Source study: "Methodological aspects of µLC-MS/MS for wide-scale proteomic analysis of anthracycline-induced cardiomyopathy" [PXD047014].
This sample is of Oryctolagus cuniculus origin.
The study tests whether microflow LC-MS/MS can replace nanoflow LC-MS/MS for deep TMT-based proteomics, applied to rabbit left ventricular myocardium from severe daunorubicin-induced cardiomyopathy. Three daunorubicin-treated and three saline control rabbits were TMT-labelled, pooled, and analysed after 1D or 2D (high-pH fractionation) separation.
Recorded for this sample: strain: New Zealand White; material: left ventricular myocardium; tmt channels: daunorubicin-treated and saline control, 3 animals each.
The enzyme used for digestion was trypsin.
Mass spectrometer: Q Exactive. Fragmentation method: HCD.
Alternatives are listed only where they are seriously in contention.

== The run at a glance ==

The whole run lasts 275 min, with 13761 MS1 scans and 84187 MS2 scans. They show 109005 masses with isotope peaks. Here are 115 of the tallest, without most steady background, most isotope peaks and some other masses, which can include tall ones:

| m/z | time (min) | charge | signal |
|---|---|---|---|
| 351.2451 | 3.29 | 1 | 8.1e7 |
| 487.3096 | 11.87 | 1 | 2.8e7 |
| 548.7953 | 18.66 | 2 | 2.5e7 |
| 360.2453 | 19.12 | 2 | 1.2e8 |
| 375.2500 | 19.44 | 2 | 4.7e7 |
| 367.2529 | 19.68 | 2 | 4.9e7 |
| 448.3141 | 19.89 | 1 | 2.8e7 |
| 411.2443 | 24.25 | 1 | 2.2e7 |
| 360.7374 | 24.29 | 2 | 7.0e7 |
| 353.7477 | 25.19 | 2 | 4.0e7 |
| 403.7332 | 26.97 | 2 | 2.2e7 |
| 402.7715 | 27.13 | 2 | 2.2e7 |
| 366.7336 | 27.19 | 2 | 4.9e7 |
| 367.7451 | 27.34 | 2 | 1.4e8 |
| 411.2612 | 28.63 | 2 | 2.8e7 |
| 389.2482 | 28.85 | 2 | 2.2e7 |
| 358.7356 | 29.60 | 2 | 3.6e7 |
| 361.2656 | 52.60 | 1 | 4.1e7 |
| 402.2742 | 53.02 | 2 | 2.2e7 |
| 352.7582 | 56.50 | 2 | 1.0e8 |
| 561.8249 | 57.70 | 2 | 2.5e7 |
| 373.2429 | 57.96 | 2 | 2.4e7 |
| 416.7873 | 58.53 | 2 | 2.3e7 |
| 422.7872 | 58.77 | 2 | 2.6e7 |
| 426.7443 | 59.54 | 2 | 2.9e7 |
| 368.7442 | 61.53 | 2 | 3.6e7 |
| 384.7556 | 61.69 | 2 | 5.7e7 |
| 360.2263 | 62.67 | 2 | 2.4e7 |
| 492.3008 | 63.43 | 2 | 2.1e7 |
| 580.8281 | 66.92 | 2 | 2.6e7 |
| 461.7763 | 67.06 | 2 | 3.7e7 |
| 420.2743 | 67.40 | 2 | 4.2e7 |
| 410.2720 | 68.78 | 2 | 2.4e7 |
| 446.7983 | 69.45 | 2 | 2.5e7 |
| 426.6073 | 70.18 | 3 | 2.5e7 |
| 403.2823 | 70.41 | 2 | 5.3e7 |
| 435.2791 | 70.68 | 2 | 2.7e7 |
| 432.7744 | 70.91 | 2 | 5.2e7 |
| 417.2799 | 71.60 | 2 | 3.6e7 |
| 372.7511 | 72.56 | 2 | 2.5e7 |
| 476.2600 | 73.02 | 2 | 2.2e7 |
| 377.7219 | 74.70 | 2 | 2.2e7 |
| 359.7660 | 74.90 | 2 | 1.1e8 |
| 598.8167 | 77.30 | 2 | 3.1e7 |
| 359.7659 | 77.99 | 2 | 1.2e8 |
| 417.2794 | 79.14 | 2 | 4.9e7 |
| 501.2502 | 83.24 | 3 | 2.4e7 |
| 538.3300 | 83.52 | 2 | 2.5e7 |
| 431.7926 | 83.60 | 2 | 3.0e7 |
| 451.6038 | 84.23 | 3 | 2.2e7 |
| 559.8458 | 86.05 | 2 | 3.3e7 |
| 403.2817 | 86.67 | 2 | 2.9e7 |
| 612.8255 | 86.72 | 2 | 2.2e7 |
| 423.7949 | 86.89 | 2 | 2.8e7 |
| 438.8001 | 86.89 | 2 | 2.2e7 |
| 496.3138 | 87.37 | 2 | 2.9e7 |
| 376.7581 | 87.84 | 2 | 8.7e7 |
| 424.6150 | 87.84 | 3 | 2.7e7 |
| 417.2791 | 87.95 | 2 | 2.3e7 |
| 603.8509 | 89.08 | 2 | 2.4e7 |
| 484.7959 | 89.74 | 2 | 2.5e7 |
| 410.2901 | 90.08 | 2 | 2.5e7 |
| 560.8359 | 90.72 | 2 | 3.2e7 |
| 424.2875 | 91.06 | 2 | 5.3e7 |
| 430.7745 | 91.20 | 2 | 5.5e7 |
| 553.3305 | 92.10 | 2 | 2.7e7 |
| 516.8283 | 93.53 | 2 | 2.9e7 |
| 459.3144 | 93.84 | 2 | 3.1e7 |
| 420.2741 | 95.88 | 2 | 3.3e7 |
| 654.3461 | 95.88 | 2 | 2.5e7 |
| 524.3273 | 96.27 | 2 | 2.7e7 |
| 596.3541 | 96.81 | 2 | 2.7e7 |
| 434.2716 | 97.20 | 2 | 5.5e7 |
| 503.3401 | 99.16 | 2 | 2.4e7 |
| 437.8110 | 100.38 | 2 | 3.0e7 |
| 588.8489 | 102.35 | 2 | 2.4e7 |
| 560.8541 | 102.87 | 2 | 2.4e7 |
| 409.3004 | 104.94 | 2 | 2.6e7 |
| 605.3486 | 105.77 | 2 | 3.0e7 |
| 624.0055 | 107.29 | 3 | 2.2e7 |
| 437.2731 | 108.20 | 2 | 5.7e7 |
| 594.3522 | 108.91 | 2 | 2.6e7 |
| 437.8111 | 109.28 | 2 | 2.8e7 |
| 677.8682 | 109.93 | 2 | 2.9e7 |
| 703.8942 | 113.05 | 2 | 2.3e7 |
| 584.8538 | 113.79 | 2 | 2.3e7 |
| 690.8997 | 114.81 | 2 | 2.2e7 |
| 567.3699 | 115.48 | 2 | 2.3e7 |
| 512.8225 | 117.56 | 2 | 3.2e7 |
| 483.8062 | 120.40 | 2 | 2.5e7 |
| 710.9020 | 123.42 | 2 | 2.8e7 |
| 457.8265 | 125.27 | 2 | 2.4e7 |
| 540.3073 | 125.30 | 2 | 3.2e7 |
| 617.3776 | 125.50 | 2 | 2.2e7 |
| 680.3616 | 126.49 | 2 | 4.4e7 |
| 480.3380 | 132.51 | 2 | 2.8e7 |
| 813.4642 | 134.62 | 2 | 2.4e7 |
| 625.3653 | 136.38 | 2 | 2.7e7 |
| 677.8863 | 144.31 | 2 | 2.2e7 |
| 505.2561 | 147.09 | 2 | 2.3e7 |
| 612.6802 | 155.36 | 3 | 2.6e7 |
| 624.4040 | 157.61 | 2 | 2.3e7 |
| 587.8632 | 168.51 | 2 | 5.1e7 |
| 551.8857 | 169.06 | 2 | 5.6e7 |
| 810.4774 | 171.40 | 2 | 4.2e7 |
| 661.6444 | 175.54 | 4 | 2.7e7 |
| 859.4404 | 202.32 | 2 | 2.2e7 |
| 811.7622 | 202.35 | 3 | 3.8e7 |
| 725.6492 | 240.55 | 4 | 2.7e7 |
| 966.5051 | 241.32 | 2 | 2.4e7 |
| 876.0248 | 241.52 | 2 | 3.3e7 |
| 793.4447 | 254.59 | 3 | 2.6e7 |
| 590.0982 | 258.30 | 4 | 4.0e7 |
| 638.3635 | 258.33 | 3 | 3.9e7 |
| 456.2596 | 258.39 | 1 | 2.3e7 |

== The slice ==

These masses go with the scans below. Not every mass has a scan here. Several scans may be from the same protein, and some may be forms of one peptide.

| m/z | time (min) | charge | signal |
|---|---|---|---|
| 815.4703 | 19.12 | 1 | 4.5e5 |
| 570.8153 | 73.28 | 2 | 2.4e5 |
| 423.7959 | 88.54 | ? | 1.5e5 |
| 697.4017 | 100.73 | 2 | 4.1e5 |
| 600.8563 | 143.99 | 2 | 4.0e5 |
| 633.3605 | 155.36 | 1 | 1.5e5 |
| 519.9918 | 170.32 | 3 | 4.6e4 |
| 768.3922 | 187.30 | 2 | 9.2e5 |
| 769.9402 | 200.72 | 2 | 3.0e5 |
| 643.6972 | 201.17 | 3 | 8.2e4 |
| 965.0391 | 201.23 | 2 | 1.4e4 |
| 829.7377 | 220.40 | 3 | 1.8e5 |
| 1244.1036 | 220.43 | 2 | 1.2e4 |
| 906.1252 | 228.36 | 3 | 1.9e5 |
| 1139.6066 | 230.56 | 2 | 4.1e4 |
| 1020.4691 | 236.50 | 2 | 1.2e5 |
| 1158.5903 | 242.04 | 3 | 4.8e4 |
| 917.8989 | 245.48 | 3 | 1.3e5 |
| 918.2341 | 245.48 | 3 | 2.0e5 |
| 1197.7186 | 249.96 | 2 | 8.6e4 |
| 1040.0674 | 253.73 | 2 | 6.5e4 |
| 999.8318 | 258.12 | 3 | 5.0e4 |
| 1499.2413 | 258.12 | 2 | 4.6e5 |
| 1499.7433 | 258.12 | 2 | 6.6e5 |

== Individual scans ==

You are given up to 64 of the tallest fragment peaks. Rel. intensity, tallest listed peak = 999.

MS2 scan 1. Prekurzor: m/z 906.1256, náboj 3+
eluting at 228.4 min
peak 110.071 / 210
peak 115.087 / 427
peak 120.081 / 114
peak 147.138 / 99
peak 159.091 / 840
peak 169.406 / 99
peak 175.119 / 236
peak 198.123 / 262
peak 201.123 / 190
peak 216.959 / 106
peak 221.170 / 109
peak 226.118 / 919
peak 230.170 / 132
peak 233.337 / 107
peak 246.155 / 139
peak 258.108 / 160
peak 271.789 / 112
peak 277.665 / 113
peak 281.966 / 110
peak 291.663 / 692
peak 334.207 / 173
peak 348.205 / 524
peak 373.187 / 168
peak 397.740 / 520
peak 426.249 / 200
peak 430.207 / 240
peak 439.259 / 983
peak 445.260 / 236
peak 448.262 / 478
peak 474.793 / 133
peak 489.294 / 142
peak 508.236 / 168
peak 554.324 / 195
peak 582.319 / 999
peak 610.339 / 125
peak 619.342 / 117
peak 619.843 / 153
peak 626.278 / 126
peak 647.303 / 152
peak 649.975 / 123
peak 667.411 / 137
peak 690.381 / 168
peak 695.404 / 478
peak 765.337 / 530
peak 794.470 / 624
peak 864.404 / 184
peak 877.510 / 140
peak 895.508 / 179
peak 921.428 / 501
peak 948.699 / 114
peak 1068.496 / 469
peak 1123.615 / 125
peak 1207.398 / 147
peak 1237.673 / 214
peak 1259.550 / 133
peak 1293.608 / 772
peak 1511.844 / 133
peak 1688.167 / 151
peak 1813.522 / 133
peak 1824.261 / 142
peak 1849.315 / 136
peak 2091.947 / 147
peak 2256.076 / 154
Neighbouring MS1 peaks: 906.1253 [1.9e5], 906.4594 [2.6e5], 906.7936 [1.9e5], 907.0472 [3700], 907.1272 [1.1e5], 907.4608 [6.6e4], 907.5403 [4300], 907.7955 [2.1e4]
Proposed peptide: [TMT6plex]-TNHLVTVEGGWPQFGVGAEIC[Methylthio]AR
Certainty: almost certain
Source protein: Pyruvate dehydrogenase E1 component subunit beta (PDHB, G1T9V1)
Explained peaks: 175.119: y1+, 246.155: y2+, 508.236: y4+, 765.337: y7+, 864.404: y8+, 921.428: y9+, 1068.496: y10+, 1293.608: y12+, 647.303: y12++, 445.260: b2+, 582.319: b3+, 291.663: b3++, 695.404: b4+, 348.205: b4++, 794.470: b5+, 397.740: b5++, 448.262: b6++, 1237.673: b10+, 619.342: b10++, 877.510: b6-H2O+, 439.259: b6-H2O++, 610.339: b10-H2O++, 554.324: a3+, 667.411: a4+, 198.123: internal PQ-CO, 201.123: internal VT, 226.118: internal PQ, 258.108: internal GAE, 373.187: internal PQF, 430.207: internal PQFG, 110.071: immonium H, 120.081: immonium F, 159.091: immonium W, 230.170: cleaved tag, 619.843: b10++ 13C

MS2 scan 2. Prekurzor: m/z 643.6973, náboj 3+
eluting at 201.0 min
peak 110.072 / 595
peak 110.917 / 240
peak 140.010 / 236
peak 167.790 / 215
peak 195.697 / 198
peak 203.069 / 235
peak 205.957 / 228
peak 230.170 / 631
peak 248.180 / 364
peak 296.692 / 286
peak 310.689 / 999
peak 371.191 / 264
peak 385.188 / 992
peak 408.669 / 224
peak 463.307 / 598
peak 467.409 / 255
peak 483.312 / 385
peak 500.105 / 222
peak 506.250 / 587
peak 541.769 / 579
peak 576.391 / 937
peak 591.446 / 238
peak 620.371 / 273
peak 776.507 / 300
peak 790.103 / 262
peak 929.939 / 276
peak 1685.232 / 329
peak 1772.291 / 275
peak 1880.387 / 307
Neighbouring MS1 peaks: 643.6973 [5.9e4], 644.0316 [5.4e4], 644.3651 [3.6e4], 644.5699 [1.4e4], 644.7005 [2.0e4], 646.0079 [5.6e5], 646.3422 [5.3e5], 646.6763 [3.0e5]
Proposed peptide: [TMT6plex]-PVGHC[Methylthio]LEAATVLSK[TMT6plex]
Certainty: almost certain
Source protein: Pyruvate dehydrogenase E1 component subunit beta (PDHB, G1T9V1)
Explained peaks: 463.307: y2+, 576.391: y3+, 776.507: y5+, 483.312: b3+, 620.371: b4+, 310.689: b4++, 385.188: b5++, 506.250: b7++, 541.769: b8++, 110.072: immonium H, 230.170: cleaved tag

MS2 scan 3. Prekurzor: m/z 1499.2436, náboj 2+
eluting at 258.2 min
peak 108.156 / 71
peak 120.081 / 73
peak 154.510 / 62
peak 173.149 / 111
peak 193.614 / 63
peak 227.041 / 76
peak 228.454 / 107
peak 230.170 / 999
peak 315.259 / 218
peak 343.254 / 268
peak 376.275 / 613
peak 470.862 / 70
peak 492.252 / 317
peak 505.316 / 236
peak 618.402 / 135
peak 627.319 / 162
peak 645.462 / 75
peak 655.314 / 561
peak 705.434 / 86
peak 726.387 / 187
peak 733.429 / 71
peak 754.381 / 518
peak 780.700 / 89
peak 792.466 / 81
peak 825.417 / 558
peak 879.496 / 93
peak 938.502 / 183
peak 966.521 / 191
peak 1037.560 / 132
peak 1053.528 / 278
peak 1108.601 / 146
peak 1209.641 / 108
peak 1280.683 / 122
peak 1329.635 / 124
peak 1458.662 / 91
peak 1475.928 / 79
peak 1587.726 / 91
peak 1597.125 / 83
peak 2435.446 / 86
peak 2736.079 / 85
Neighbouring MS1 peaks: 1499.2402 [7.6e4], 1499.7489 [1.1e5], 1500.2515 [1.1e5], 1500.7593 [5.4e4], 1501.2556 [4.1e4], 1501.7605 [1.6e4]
Proposed peptide: [TMT6plex]-LC[Methylthio]YVALDFEQEMATAASSSSLEK[TMT6plex]
Certainty: almost certain
Source protein: Actin, cytoplasmic 1 (ACTB, P29751)
Explained peaks: 376.275: y1+, 505.316: y2+, 618.402: y3+, 705.434: y4+, 792.466: y5+, 879.496: y6+, 966.521: y7+, 1037.560: y8+, 1108.601: y9+, 1209.641: y10+, 1280.683: y11+, 343.254: b1+, 492.252: b2+, 655.314: b3+, 754.381: b4+, 825.417: b5+, 938.502: b6+, 1053.528: b7+, 1329.635: b9+, 315.259: a1+, 627.319: a3+, 726.387: a4+, 120.081: immonium F, 230.170: cleaved tag

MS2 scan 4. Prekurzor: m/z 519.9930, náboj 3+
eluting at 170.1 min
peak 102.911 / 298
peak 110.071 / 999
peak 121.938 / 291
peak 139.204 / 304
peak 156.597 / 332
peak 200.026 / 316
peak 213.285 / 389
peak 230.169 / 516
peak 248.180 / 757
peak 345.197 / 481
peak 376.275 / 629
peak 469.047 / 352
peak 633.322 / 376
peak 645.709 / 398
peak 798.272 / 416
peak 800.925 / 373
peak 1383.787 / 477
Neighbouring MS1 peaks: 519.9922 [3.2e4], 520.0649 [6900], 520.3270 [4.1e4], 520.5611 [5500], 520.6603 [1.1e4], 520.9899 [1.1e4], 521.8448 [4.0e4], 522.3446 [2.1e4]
Proposed peptide: no confident match

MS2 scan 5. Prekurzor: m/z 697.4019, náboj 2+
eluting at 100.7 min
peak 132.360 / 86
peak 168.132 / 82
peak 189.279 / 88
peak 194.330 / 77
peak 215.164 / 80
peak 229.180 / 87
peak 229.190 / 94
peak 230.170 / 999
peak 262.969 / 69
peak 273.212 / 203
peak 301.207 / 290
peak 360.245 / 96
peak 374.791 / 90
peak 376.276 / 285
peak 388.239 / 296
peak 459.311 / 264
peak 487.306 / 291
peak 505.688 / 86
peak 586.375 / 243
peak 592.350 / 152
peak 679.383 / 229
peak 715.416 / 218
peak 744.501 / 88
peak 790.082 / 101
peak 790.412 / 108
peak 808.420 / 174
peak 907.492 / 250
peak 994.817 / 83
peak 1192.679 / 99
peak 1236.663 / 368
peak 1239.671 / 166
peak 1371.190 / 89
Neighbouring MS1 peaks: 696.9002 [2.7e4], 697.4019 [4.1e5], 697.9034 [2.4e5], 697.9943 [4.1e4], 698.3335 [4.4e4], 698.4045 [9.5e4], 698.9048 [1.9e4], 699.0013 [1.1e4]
Proposed peptide: [TMT6plex]-ASVVESSEK[TMT6plex]
Certainty: almost certain
Source protein: Tyrosine 3-monooxygenase/tryptophan 5-monooxygenase activation protein gamma (YWHAG, G1TZP0)
Explained peaks: 376.276: y1+, 592.350: y3+, 679.383: y4+, 808.420: y5+, 907.492: y6+, 301.207: b1+, 388.239: b2+, 487.306: b3+, 586.375: b4+, 715.416: b5+, 790.412: y5-H2O+, 273.212: a1+, 360.245: a2+, 459.311: a3+, 230.170: cleaved tag

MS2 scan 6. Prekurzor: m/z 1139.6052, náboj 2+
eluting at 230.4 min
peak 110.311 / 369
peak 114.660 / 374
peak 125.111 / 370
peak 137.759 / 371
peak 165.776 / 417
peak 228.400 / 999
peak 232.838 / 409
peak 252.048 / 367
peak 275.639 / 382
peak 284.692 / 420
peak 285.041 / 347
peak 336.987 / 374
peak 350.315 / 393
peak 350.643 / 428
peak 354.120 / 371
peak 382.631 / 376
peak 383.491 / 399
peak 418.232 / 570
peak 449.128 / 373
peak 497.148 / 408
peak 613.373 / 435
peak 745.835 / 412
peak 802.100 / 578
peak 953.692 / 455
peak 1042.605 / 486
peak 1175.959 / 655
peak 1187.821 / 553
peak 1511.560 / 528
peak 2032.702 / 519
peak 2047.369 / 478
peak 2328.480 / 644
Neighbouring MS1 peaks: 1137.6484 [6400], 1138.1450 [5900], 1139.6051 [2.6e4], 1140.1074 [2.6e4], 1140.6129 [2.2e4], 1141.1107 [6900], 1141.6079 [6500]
Proposed peptide: none found

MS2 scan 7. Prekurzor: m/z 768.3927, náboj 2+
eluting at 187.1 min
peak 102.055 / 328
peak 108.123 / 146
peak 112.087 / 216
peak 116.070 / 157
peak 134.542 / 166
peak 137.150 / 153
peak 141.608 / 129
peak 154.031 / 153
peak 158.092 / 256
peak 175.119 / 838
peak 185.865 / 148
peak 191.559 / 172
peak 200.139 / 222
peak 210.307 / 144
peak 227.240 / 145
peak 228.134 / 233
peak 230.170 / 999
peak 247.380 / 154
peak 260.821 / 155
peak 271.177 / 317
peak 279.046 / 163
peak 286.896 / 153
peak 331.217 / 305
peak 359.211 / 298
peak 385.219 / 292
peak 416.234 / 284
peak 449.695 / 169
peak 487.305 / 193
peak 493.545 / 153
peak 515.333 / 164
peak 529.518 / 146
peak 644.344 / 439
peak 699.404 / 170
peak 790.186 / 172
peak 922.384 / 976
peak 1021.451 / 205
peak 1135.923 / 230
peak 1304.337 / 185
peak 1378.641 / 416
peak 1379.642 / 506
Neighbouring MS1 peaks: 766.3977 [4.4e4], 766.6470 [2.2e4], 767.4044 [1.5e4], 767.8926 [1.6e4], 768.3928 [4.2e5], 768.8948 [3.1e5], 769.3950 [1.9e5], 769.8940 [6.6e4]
Proposed peptide: [TMT6plex]-EGVEC[Methylthio]EVINLR
Certainty: almost certain
Source protein: Pyruvate dehydrogenase E1 component subunit beta (PDHB, G1T9V1)
Explained peaks: 175.119: y1+, 515.333: y4+, 359.211: b1+, 416.234: b2+, 644.344: b4+, 922.384: b6+, 1021.451: b7+, 158.092: y1-NH3+, 271.177: y2-NH3+, 385.219: y3-NH3+, 331.217: a1+, 487.305: a3+, 200.139: internal IN-CO, 228.134: internal IN, 279.046: internal EC[Methylthio], 102.055: immonium E, 112.087: immonium R-NH3, 230.170: cleaved tag

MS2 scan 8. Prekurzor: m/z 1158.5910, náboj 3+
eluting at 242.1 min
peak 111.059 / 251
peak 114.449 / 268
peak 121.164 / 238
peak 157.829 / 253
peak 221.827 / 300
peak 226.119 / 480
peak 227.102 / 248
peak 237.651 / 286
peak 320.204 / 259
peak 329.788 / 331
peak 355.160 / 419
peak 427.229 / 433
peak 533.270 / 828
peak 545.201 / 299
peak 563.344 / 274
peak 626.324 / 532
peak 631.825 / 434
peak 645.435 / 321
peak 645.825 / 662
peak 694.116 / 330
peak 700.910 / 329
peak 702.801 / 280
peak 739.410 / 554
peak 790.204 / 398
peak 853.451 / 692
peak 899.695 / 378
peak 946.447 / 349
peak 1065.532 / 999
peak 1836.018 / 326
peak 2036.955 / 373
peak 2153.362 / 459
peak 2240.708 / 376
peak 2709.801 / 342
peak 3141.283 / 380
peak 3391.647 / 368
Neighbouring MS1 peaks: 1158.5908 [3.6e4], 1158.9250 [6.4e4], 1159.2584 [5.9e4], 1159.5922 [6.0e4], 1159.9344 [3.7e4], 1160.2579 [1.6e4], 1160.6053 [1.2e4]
Proposed peptide: [TMT6plex]-MQHLNPDPQLIPEQITTDINPEC[Methylthio]LVSPR
Certainty: about even
Source protein: FERM domain containing kindlin 2 (FERMT2, A0A5F9C207), if the peptide is right
Explained peaks: 946.447: y8+, 626.324: b3+, 739.410: b4+, 853.451: b5+, 427.229: b5++, 1065.532: b7+, 533.270: b7++, 645.825: b9++, 355.160: internal PEQ

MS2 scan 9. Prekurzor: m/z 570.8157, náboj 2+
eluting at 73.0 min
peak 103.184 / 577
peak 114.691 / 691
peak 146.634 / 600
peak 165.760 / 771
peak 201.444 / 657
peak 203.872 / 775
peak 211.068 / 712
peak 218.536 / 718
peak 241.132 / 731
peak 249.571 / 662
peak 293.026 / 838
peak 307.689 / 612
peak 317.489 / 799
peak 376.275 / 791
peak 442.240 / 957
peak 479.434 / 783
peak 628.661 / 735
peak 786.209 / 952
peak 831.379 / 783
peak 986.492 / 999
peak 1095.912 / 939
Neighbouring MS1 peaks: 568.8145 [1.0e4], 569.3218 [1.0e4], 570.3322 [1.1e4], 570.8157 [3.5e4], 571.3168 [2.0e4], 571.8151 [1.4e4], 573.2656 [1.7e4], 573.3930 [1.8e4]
Proposed peptide: unidentified

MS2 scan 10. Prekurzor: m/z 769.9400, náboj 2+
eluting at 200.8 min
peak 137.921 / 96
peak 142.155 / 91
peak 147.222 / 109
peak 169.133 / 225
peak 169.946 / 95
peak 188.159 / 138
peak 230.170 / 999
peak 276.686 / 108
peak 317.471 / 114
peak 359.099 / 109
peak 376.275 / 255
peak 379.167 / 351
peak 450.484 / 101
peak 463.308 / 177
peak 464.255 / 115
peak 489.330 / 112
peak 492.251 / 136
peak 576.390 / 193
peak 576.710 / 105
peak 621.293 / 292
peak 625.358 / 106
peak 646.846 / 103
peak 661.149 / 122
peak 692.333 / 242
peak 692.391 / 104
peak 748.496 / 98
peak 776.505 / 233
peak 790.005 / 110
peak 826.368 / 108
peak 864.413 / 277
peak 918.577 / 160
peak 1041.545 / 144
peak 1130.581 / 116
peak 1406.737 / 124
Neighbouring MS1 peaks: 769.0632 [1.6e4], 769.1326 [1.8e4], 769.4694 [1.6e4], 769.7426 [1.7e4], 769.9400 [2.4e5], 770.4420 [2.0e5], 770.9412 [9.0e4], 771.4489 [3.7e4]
Relative to scan 2, the neutral mass is about 390.20 Da lighter. Shared peaks include that scan's y2+, y3+ and y5+.
Proposed peptide: [TMT6plex]-C[Methylthio]LEAATVLSK[TMT6plex]
Certainty: almost certain
Source protein: Pyruvate dehydrogenase E1 component subunit beta (PDHB, G1T9V1)
Explained peaks: 376.275: y1+, 463.308: y2+, 576.390: y3+, 776.505: y5+, 918.577: y7+, 379.167: b1+, 492.251: b2+, 621.293: b3+, 692.333: b4+, 864.413: b6+, 464.255: a2+, 230.170: cleaved tag

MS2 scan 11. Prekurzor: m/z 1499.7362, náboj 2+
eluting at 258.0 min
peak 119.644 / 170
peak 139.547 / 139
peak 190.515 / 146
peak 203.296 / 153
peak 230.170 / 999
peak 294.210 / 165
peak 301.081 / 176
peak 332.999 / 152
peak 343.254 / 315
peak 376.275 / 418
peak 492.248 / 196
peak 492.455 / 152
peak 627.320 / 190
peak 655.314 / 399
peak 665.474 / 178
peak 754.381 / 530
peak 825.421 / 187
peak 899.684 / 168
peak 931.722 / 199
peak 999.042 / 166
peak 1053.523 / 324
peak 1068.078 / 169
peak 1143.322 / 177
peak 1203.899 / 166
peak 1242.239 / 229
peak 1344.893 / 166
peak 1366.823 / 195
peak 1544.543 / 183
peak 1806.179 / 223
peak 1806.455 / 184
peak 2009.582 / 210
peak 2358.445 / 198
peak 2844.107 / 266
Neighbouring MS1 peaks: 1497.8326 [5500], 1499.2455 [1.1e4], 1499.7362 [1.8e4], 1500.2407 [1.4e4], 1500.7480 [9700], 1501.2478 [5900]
Proposed peptide: [TMT6plex]-LC[Methylthio]YVALDFEQEMATAASSSSLEK[TMT6plex] picked at isotope +1
Certainty: more likely than not
Also possible: [TMT6plex]-LC[Methylthio]YVALDFEQ[Deamidated]EMATAASSSSLEK[TMT6plex] - less likely
Source protein: Actin, cytoplasmic 1 (ACTB, P29751)
Explained peaks, assuming the first: 376.275: y1+, 343.254: b1+, 492.248: b2+, 655.314: b3+, 754.381: b4+, 825.421: b5+, 1053.523: b7+, 627.320: a3+, 230.170: cleaved tag

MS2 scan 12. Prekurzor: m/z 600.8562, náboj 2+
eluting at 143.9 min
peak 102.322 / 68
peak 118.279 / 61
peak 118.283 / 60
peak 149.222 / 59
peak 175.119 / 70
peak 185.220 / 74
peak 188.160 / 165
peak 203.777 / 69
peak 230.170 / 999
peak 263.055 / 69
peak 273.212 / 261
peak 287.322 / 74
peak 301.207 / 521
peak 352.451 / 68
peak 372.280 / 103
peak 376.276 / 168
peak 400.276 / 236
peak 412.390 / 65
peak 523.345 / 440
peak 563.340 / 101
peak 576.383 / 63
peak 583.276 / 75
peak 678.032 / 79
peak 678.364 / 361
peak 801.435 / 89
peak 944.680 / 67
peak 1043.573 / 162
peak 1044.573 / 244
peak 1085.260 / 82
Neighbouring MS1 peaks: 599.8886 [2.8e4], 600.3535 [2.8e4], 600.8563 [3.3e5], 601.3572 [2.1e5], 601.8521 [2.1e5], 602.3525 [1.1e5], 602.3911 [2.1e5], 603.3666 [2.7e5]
Proposed peptide: unknown

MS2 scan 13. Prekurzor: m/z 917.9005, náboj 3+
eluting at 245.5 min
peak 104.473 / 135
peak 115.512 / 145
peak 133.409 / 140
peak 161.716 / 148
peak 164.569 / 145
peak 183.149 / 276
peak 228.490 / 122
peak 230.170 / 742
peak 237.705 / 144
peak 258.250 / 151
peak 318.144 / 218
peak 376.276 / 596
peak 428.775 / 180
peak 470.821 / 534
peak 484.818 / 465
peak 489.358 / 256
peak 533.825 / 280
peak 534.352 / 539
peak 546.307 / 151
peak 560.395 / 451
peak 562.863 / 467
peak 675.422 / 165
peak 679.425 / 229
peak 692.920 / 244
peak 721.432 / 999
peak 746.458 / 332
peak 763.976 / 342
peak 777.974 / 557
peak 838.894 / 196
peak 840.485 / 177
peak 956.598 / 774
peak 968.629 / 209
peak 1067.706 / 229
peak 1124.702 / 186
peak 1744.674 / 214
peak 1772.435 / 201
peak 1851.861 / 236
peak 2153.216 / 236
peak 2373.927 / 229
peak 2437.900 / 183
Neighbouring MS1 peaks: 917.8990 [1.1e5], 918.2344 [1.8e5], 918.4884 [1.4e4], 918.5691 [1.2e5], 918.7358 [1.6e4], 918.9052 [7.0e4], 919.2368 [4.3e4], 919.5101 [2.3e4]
Proposed peptide: [TMT6plex]-K[TMT6plex]GPNIVGPYGLLQPIADAIK[TMT6plex]
Certainty: almost certain
Source protein: NADH-ubiquinone oxidoreductase chain 1 (MT-ND1, O79427)
Explained peaks: 376.276: y1+, 489.358: y2+, 560.395: y3+, 675.422: y4+, 746.458: y5+, 956.598: y7+, 968.629: b5+, 484.818: b5++, 1067.706: b6+, 534.352: b6++, 562.863: b7++, 692.920: b9++, 721.432: b10++, 777.974: b11++, 533.825: y8-H2O++, 318.144: internal GPY, 230.170: cleaved tag

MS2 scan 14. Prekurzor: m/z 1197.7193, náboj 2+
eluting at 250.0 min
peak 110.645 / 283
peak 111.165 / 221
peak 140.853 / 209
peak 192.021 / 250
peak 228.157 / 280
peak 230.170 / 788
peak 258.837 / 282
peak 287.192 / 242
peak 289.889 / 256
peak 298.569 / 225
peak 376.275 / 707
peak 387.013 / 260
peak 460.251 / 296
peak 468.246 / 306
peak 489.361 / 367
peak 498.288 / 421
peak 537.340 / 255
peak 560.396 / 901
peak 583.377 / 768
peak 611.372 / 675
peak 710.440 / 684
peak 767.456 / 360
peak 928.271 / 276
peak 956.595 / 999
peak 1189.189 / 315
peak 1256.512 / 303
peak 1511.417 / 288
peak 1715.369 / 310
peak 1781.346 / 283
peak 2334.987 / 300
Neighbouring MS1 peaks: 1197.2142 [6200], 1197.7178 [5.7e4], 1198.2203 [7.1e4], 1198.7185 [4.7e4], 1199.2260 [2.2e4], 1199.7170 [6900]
Relative to scan 13, the neutral mass is about 357.26 Da lighter. The peaks in common include that scan's y1+, y2+, y3+ and y7+. Moved by the same mass: that scan's b5+ to 611.372 (b4+ here), b6+ to 710.440 (b5+ here).
Proposed peptide: [TMT6plex]-GPNIVGPYGLLQPIADAIK[TMT6plex]
Certainty: almost certain
Source protein: NADH-ubiquinone oxidoreductase chain 1 (MT-ND1, O79427)
Explained peaks: 376.275: y1+, 489.361: y2+, 560.396: y3+, 956.595: y7+, 287.192: b1+, 498.288: b3+, 611.372: b4+, 710.440: b5+, 767.456: b6+, 583.377: a4+, 1189.189: prec-NH3++, 468.246: internal PIADA, 230.170: cleaved tag

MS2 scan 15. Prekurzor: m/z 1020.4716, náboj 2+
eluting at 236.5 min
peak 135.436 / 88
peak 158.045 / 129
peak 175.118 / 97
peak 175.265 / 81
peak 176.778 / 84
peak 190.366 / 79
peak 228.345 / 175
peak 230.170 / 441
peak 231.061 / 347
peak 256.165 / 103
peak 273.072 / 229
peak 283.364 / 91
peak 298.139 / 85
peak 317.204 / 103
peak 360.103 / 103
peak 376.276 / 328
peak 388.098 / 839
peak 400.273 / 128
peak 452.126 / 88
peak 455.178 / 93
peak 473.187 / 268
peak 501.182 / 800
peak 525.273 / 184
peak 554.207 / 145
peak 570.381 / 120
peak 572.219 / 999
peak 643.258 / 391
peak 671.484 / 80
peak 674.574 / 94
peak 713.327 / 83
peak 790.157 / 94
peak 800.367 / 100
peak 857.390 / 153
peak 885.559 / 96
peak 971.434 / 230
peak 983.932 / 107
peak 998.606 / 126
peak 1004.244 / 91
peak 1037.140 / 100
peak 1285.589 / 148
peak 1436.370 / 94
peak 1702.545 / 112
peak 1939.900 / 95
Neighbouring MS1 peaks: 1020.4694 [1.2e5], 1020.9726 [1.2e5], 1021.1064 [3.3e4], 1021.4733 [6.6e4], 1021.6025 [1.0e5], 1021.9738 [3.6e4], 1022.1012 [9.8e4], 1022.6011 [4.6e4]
Proposed peptide: [Acetyl]-DDDIAALVVDNGSGMC[Methylthio]K[TMT6plex]
Certainty: almost certain
Source protein: Actin, cytoplasmic 1 (ACTB, P29751)
Explained peaks: 376.276: y1+, 525.273: y2+, 713.327: y4+, 800.367: y5+, 857.390: y6+, 971.434: y7+, 158.045: b1+, 273.072: b2+, 388.098: b3+, 501.182: b4+, 572.219: b5+, 643.258: b6+, 554.207: b5-H2O+, 360.103: a3+, 473.187: a4+, 231.061: internal DD, 256.165: internal IAA, 230.170: cleaved tag

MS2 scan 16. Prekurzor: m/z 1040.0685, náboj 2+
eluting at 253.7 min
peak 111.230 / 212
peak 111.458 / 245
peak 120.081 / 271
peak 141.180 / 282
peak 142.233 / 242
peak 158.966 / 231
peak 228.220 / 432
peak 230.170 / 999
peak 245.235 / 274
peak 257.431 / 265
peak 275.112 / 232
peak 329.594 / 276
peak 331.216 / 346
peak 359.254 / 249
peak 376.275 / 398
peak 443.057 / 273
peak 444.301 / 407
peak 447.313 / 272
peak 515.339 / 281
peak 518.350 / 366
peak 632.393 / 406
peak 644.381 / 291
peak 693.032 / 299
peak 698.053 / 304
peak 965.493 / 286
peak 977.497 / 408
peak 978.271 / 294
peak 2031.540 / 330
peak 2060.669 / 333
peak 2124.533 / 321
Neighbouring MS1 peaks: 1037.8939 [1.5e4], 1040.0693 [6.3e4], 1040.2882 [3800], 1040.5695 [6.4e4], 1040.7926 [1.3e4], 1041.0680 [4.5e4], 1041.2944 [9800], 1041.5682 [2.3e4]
Proposed peptide: [TMT6plex]-TIAEC[Methylthio]LADELINAAK[TMT6plex]
Certainty: almost certain
Source protein: Small ribosomal subunit protein uS7 (RPS5, G1TFM5)
Explained peaks: 376.275: y1+, 447.313: y2+, 518.350: y3+, 632.393: y4+, 331.216: b1+, 444.301: b2+, 515.339: b3+, 644.381: b4+, 977.497: b7+, 230.170: cleaved tag

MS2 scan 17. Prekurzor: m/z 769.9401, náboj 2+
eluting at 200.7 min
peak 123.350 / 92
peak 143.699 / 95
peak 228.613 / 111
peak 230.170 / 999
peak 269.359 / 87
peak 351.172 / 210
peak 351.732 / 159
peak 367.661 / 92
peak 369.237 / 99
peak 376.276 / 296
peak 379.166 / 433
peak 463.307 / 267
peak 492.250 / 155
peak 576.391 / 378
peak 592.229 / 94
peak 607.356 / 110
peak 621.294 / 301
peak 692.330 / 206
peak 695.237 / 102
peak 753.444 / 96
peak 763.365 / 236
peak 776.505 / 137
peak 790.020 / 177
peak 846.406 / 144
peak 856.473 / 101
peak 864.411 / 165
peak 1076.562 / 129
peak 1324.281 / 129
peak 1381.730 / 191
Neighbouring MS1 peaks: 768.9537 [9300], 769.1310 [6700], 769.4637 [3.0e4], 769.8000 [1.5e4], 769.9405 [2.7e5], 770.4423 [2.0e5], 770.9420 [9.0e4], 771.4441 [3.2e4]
The same precursor as scan 10 and at about the same time. Recurring here: scan 10's b2+, b3+, b4+, b6+, y1+, y2+, y3+ and y5+.
Proposed peptide: [TMT6plex]-C[Methylthio]LEAATVLSK[TMT6plex]
Certainty: almost certain
Source protein: Pyruvate dehydrogenase E1 component subunit beta (PDHB, G1T9V1)
Explained peaks: 376.276: y1+, 463.307: y2+, 576.391: y3+, 776.505: y5+, 379.166: b1+, 492.250: b2+, 621.294: b3+, 692.330: b4+, 763.365: b5+, 864.411: b6+, 1076.562: b8+, 846.406: b6-H2O+, 351.172: a1+, 230.170: cleaved tag

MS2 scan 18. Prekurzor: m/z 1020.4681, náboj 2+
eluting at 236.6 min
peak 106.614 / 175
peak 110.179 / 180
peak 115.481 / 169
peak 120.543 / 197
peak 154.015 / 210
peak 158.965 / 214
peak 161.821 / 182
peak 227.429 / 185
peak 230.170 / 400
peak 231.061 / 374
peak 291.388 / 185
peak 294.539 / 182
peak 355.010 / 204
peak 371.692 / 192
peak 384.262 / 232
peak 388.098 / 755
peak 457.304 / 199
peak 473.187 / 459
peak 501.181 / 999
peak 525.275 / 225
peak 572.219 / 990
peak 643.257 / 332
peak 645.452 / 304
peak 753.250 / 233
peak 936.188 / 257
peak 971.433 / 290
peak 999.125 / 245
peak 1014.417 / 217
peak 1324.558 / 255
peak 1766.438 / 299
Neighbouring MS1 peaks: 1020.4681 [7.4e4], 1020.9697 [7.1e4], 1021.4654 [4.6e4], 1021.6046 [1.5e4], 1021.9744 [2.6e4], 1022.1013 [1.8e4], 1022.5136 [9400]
The same precursor as scan 15 and at about the same time. Recurring here: that scan's b3+, b4+, b5+, b6+, y2+ and y7+.
Proposed peptide: [Acetyl]-DDDIAALVVDNGSGMC[Methylthio]K[TMT6plex]
Certainty: highly likely
Source protein: Actin, cytoplasmic 1 (ACTB, P29751)
Explained peaks: 525.275: y2+, 971.433: y7+, 388.098: b3+, 501.181: b4+, 572.219: b5+, 643.257: b6+, 473.187: a4+, 230.170: cleaved tag

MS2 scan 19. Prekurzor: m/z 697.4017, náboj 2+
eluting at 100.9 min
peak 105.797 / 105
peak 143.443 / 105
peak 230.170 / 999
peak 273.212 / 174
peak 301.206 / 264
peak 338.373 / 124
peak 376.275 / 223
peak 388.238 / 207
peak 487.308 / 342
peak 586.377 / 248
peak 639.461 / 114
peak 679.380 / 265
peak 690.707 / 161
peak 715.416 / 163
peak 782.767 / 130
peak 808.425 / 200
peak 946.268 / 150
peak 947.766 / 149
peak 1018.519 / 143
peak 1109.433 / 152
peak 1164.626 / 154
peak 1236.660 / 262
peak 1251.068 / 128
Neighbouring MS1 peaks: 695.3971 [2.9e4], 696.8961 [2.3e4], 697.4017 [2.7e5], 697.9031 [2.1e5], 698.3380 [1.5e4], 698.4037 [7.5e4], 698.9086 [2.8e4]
The same precursor as scan 5 and at about the same time. Shared peaks include scan 5's b1+, b2+, b3+, b4+, b5+, y1+, y4+ and y5+.
Proposed peptide: [TMT6plex]-ASVVESSEK[TMT6plex]
Certainty: almost certain
Source protein: Tyrosine 3-monooxygenase/tryptophan 5-monooxygenase activation protein gamma (YWHAG, G1TZP0)
Explained peaks: 376.275: y1+, 679.380: y4+, 808.425: y5+, 301.206: b1+, 388.238: b2+, 487.308: b3+, 586.377: b4+, 715.416: b5+, 1018.519: b8+, 273.212: a1+, 230.170: cleaved tag

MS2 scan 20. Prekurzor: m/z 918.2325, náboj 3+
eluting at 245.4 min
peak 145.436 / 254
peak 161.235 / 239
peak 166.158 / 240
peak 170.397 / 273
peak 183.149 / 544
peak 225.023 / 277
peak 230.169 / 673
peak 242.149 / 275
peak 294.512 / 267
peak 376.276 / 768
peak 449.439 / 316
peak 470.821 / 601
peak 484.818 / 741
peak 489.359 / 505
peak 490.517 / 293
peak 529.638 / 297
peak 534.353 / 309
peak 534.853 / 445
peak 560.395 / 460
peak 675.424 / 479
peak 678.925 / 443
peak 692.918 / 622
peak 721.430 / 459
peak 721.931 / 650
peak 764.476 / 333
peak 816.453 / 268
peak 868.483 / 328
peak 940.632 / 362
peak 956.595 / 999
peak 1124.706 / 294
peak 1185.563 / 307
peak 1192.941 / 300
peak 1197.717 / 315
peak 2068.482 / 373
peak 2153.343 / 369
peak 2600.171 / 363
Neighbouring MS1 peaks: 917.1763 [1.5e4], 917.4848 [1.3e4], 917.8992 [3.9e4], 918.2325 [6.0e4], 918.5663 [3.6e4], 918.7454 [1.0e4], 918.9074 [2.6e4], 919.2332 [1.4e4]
Proposed peptide: [TMT6plex]-K[TMT6plex]GPNIVGPYGLLQPIADAIK[TMT6plex] picked at isotope +1
Certainty: almost certain
Source protein: NADH-ubiquinone oxidoreductase chain 1 (MT-ND1, O79427)
Explained peaks: 376.276: y1+, 489.359: y2+, 560.395: y3+, 675.424: y4+, 956.595: y7+, 484.818: b5++, 534.353: b6++, 1124.706: b7+, 692.918: b9++, 721.430: b10++, 230.169: cleaved tag, 534.853: b6++ 13C, 721.931: b10++ 13C

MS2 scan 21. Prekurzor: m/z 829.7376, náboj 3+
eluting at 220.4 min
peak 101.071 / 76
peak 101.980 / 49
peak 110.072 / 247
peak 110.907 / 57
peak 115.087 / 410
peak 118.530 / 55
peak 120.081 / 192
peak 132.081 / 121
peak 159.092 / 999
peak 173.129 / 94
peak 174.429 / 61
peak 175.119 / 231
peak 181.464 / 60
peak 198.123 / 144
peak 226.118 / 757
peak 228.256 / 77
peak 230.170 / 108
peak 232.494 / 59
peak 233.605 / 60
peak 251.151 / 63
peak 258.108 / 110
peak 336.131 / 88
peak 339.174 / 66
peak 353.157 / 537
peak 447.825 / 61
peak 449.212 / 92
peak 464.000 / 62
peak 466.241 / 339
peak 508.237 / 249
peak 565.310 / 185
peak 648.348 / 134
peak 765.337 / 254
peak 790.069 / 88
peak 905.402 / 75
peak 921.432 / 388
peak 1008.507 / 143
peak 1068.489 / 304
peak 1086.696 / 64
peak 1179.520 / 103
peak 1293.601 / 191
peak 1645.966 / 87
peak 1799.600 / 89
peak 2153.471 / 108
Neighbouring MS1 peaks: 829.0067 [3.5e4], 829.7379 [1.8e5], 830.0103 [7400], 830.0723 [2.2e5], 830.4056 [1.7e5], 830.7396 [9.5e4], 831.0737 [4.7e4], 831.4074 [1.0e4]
Compared with scan 1, this peptide measures about 229.16 Da lighter. Recurring here: scan 1's y1+, y4+, y7+, y9+, y10+ and y12+. Shifted by that mass: that scan's b3+ to 353.157, b4+ to 466.241, b5+ to 565.310, b10+ to 1008.507.
Proposed peptide: TNHLVTVEGGWPQFGVGAEIC[Methylthio]AR
Certainty: highly likely
Source protein: Pyruvate dehydrogenase E1 component subunit beta (PDHB, G1T9V1)
Explained peaks: 175.119: y1+, 508.237: y4+, 765.337: y7+, 921.432: y9+, 1068.489: y10+, 1293.601: y12+, 353.157: b3+, 466.241: b4+, 565.310: b5+, 1008.507: b10+, 1179.520: y11-NH3+, 336.131: b3-NH3+, 449.212: b4-NH3+, 648.348: b6-H2O+, 198.123: internal PQ-CO, 226.118: internal PQ, 251.151: internal HL, 258.108: internal GAE, 101.071: immonium Q, 110.072: immonium H, 120.081: immonium F, 159.092: immonium W

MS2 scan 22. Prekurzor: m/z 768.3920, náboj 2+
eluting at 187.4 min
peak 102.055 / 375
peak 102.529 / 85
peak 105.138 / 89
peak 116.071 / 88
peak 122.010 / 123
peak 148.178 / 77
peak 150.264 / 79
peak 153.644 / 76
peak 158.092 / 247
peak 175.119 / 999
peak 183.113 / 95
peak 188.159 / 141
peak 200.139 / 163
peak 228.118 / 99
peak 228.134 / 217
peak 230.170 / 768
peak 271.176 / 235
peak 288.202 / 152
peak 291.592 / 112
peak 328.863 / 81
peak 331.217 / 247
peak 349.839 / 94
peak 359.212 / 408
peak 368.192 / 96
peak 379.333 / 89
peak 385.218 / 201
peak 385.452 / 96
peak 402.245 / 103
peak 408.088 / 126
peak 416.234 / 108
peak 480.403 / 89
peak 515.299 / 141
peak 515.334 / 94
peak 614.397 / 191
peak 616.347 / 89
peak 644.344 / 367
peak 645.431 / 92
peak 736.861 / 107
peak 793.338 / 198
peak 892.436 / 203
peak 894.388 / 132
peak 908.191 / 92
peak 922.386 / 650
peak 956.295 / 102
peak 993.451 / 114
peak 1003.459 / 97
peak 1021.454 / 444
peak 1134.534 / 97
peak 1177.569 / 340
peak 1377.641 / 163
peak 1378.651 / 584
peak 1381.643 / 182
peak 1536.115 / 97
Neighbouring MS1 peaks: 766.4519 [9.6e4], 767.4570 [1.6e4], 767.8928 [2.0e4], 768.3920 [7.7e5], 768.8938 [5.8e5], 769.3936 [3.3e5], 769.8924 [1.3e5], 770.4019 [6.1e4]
The same precursor as scan 7 and at about the same time. The peaks in common include scan 7's b1+, b2+, b4+, b6+, b7+, y1+ and y4+.
Proposed peptide: [TMT6plex]-EGVEC[Methylthio]EVINLR
Certainty: almost certain
Source protein: Pyruvate dehydrogenase E1 component subunit beta (PDHB, G1T9V1)
Explained peaks: 175.119: y1+, 288.202: y2+, 402.245: y3+, 515.334: y4+, 614.397: y5+, 892.436: y7+, 1177.569: y10+, 359.212: b1+, 416.234: b2+, 515.299: b3+, 644.344: b4+, 793.338: b5+, 922.386: b6+, 1021.454: b7+, 1134.534: b8+, 158.092: y1-NH3+, 271.176: y2-NH3+, 385.218: y3-NH3+, 331.217: a1+, 616.347: a4+, 894.388: a6+, 993.451: a7+, 200.139: internal IN-CO, 228.134: internal IN, 408.088: internal EC[Methylthio]E, 102.055: immonium E, 230.170: cleaved tag

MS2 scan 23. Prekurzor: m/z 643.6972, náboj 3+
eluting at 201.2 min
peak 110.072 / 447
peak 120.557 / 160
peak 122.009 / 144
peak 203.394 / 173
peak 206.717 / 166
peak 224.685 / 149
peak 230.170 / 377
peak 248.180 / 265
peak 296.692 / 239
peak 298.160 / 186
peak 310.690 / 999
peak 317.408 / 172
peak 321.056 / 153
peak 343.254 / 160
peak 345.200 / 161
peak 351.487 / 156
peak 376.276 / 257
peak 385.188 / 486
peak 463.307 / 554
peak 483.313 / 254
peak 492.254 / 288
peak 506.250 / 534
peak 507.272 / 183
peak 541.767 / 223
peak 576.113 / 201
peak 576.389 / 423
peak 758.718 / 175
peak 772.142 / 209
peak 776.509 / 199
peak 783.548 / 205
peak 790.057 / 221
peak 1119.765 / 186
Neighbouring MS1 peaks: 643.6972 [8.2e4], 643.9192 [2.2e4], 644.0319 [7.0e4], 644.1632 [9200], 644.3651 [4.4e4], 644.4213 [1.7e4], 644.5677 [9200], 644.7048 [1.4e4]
The same precursor as scan 2 and at about the same time. Shared peaks include that scan's b3+, b4++, b5++, b7++, b8++, y2+, y3+ and y5+.
Proposed peptide: [TMT6plex]-PVGHC[Methylthio]LEAATVLSK[TMT6plex]
Certainty: almost certain
Source protein: Pyruvate dehydrogenase E1 component subunit beta (PDHB, G1T9V1)
Explained peaks: 376.276: y1+, 463.307: y2+, 576.389: y3+, 776.509: y5+, 483.313: b3+, 310.690: b4++, 385.188: b5++, 506.250: b7++, 541.767: b8++, 110.072: immonium H, 230.170: cleaved tag

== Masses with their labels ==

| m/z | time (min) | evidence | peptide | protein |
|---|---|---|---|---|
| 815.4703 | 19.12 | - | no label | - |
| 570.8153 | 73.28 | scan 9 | no label | - |
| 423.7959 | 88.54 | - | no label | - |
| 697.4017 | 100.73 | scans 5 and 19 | [TMT6plex]-ASVVESSEK[TMT6plex] | YWHAG |
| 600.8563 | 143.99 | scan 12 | no label | - |
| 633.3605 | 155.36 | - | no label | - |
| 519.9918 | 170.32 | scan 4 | no label | - |
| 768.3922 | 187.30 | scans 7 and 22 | [TMT6plex]-EGVEC[Methylthio]EVINLR | PDHB |
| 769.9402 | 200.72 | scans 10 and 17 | [TMT6plex]-C[Methylthio]LEAATVLSK[TMT6plex] | PDHB |
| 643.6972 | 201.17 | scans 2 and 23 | [TMT6plex]-PVGHC[Methylthio]LEAATVLSK[TMT6plex] | PDHB |
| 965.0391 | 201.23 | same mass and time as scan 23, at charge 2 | [TMT6plex]-PVGHC[Methylthio]LEAATVLSK[TMT6plex] | PDHB |
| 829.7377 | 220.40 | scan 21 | TNHLVTVEGGWPQFGVGAEIC[Methylthio]AR | PDHB |
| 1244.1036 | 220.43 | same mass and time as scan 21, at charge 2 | TNHLVTVEGGWPQFGVGAEIC[Methylthio]AR | PDHB |
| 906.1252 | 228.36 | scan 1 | [TMT6plex]-TNHLVTVEGGWPQFGVGAEIC[Methylthio]AR | PDHB |
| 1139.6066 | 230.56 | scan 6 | no label | - |
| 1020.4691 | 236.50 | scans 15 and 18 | [Acetyl]-DDDIAALVVDNGSGMC[Methylthio]K[TMT6plex] | ACTB |
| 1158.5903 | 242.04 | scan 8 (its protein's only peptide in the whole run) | [TMT6plex]-MQHLNPDPQLIPEQITTDINPEC[Methylthio]LVSPR (uncertain) | FERMT2, if the peptide is right (rests on one peptide) |
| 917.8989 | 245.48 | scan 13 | [TMT6plex]-K[TMT6plex]GPNIVGPYGLLQPIADAIK[TMT6plex] | MT-ND1 |
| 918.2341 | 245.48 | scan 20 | [TMT6plex]-K[TMT6plex]GPNIVGPYGLLQPIADAIK[TMT6plex] picked at isotope +1 | MT-ND1 |
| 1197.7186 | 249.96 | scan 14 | [TMT6plex]-GPNIVGPYGLLQPIADAIK[TMT6plex] | MT-ND1 |
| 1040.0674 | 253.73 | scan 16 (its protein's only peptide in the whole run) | [TMT6plex]-TIAEC[Methylthio]LADELINAAK[TMT6plex] | RPS5 (rests on one peptide) |
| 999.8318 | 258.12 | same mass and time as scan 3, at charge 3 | [TMT6plex]-LC[Methylthio]YVALDFEQEMATAASSSSLEK[TMT6plex] | ACTB |
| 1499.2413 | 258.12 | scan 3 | [TMT6plex]-LC[Methylthio]YVALDFEQEMATAASSSSLEK[TMT6plex] | ACTB |
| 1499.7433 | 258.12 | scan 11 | [TMT6plex]-LC[Methylthio]YVALDFEQEMATAASSSSLEK[TMT6plex] picked at isotope +1 (uncertain) | ACTB |

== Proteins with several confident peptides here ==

- Scans 1, 2, 7, 10, 17, 21, 22 and 23: 4 peptides of Pyruvate dehydrogenase E1 component subunit beta (PDHB, G1T9V1). These scans cover residues 245-269 and 286-308 of its 359 residues.
- Scans 3, 11, 15 and 18: 2 peptides of Actin, cytoplasmic 1 (ACTB, P29751). These scans cover residues 2-18 and 216-238 of its 375 residues.
- Scans 13, 14 and 20: 2 peptides of NADH-ubiquinone oxidoreductase chain 1 (MT-ND1, O79427). These scans cover residues 35-54 of its 318 residues.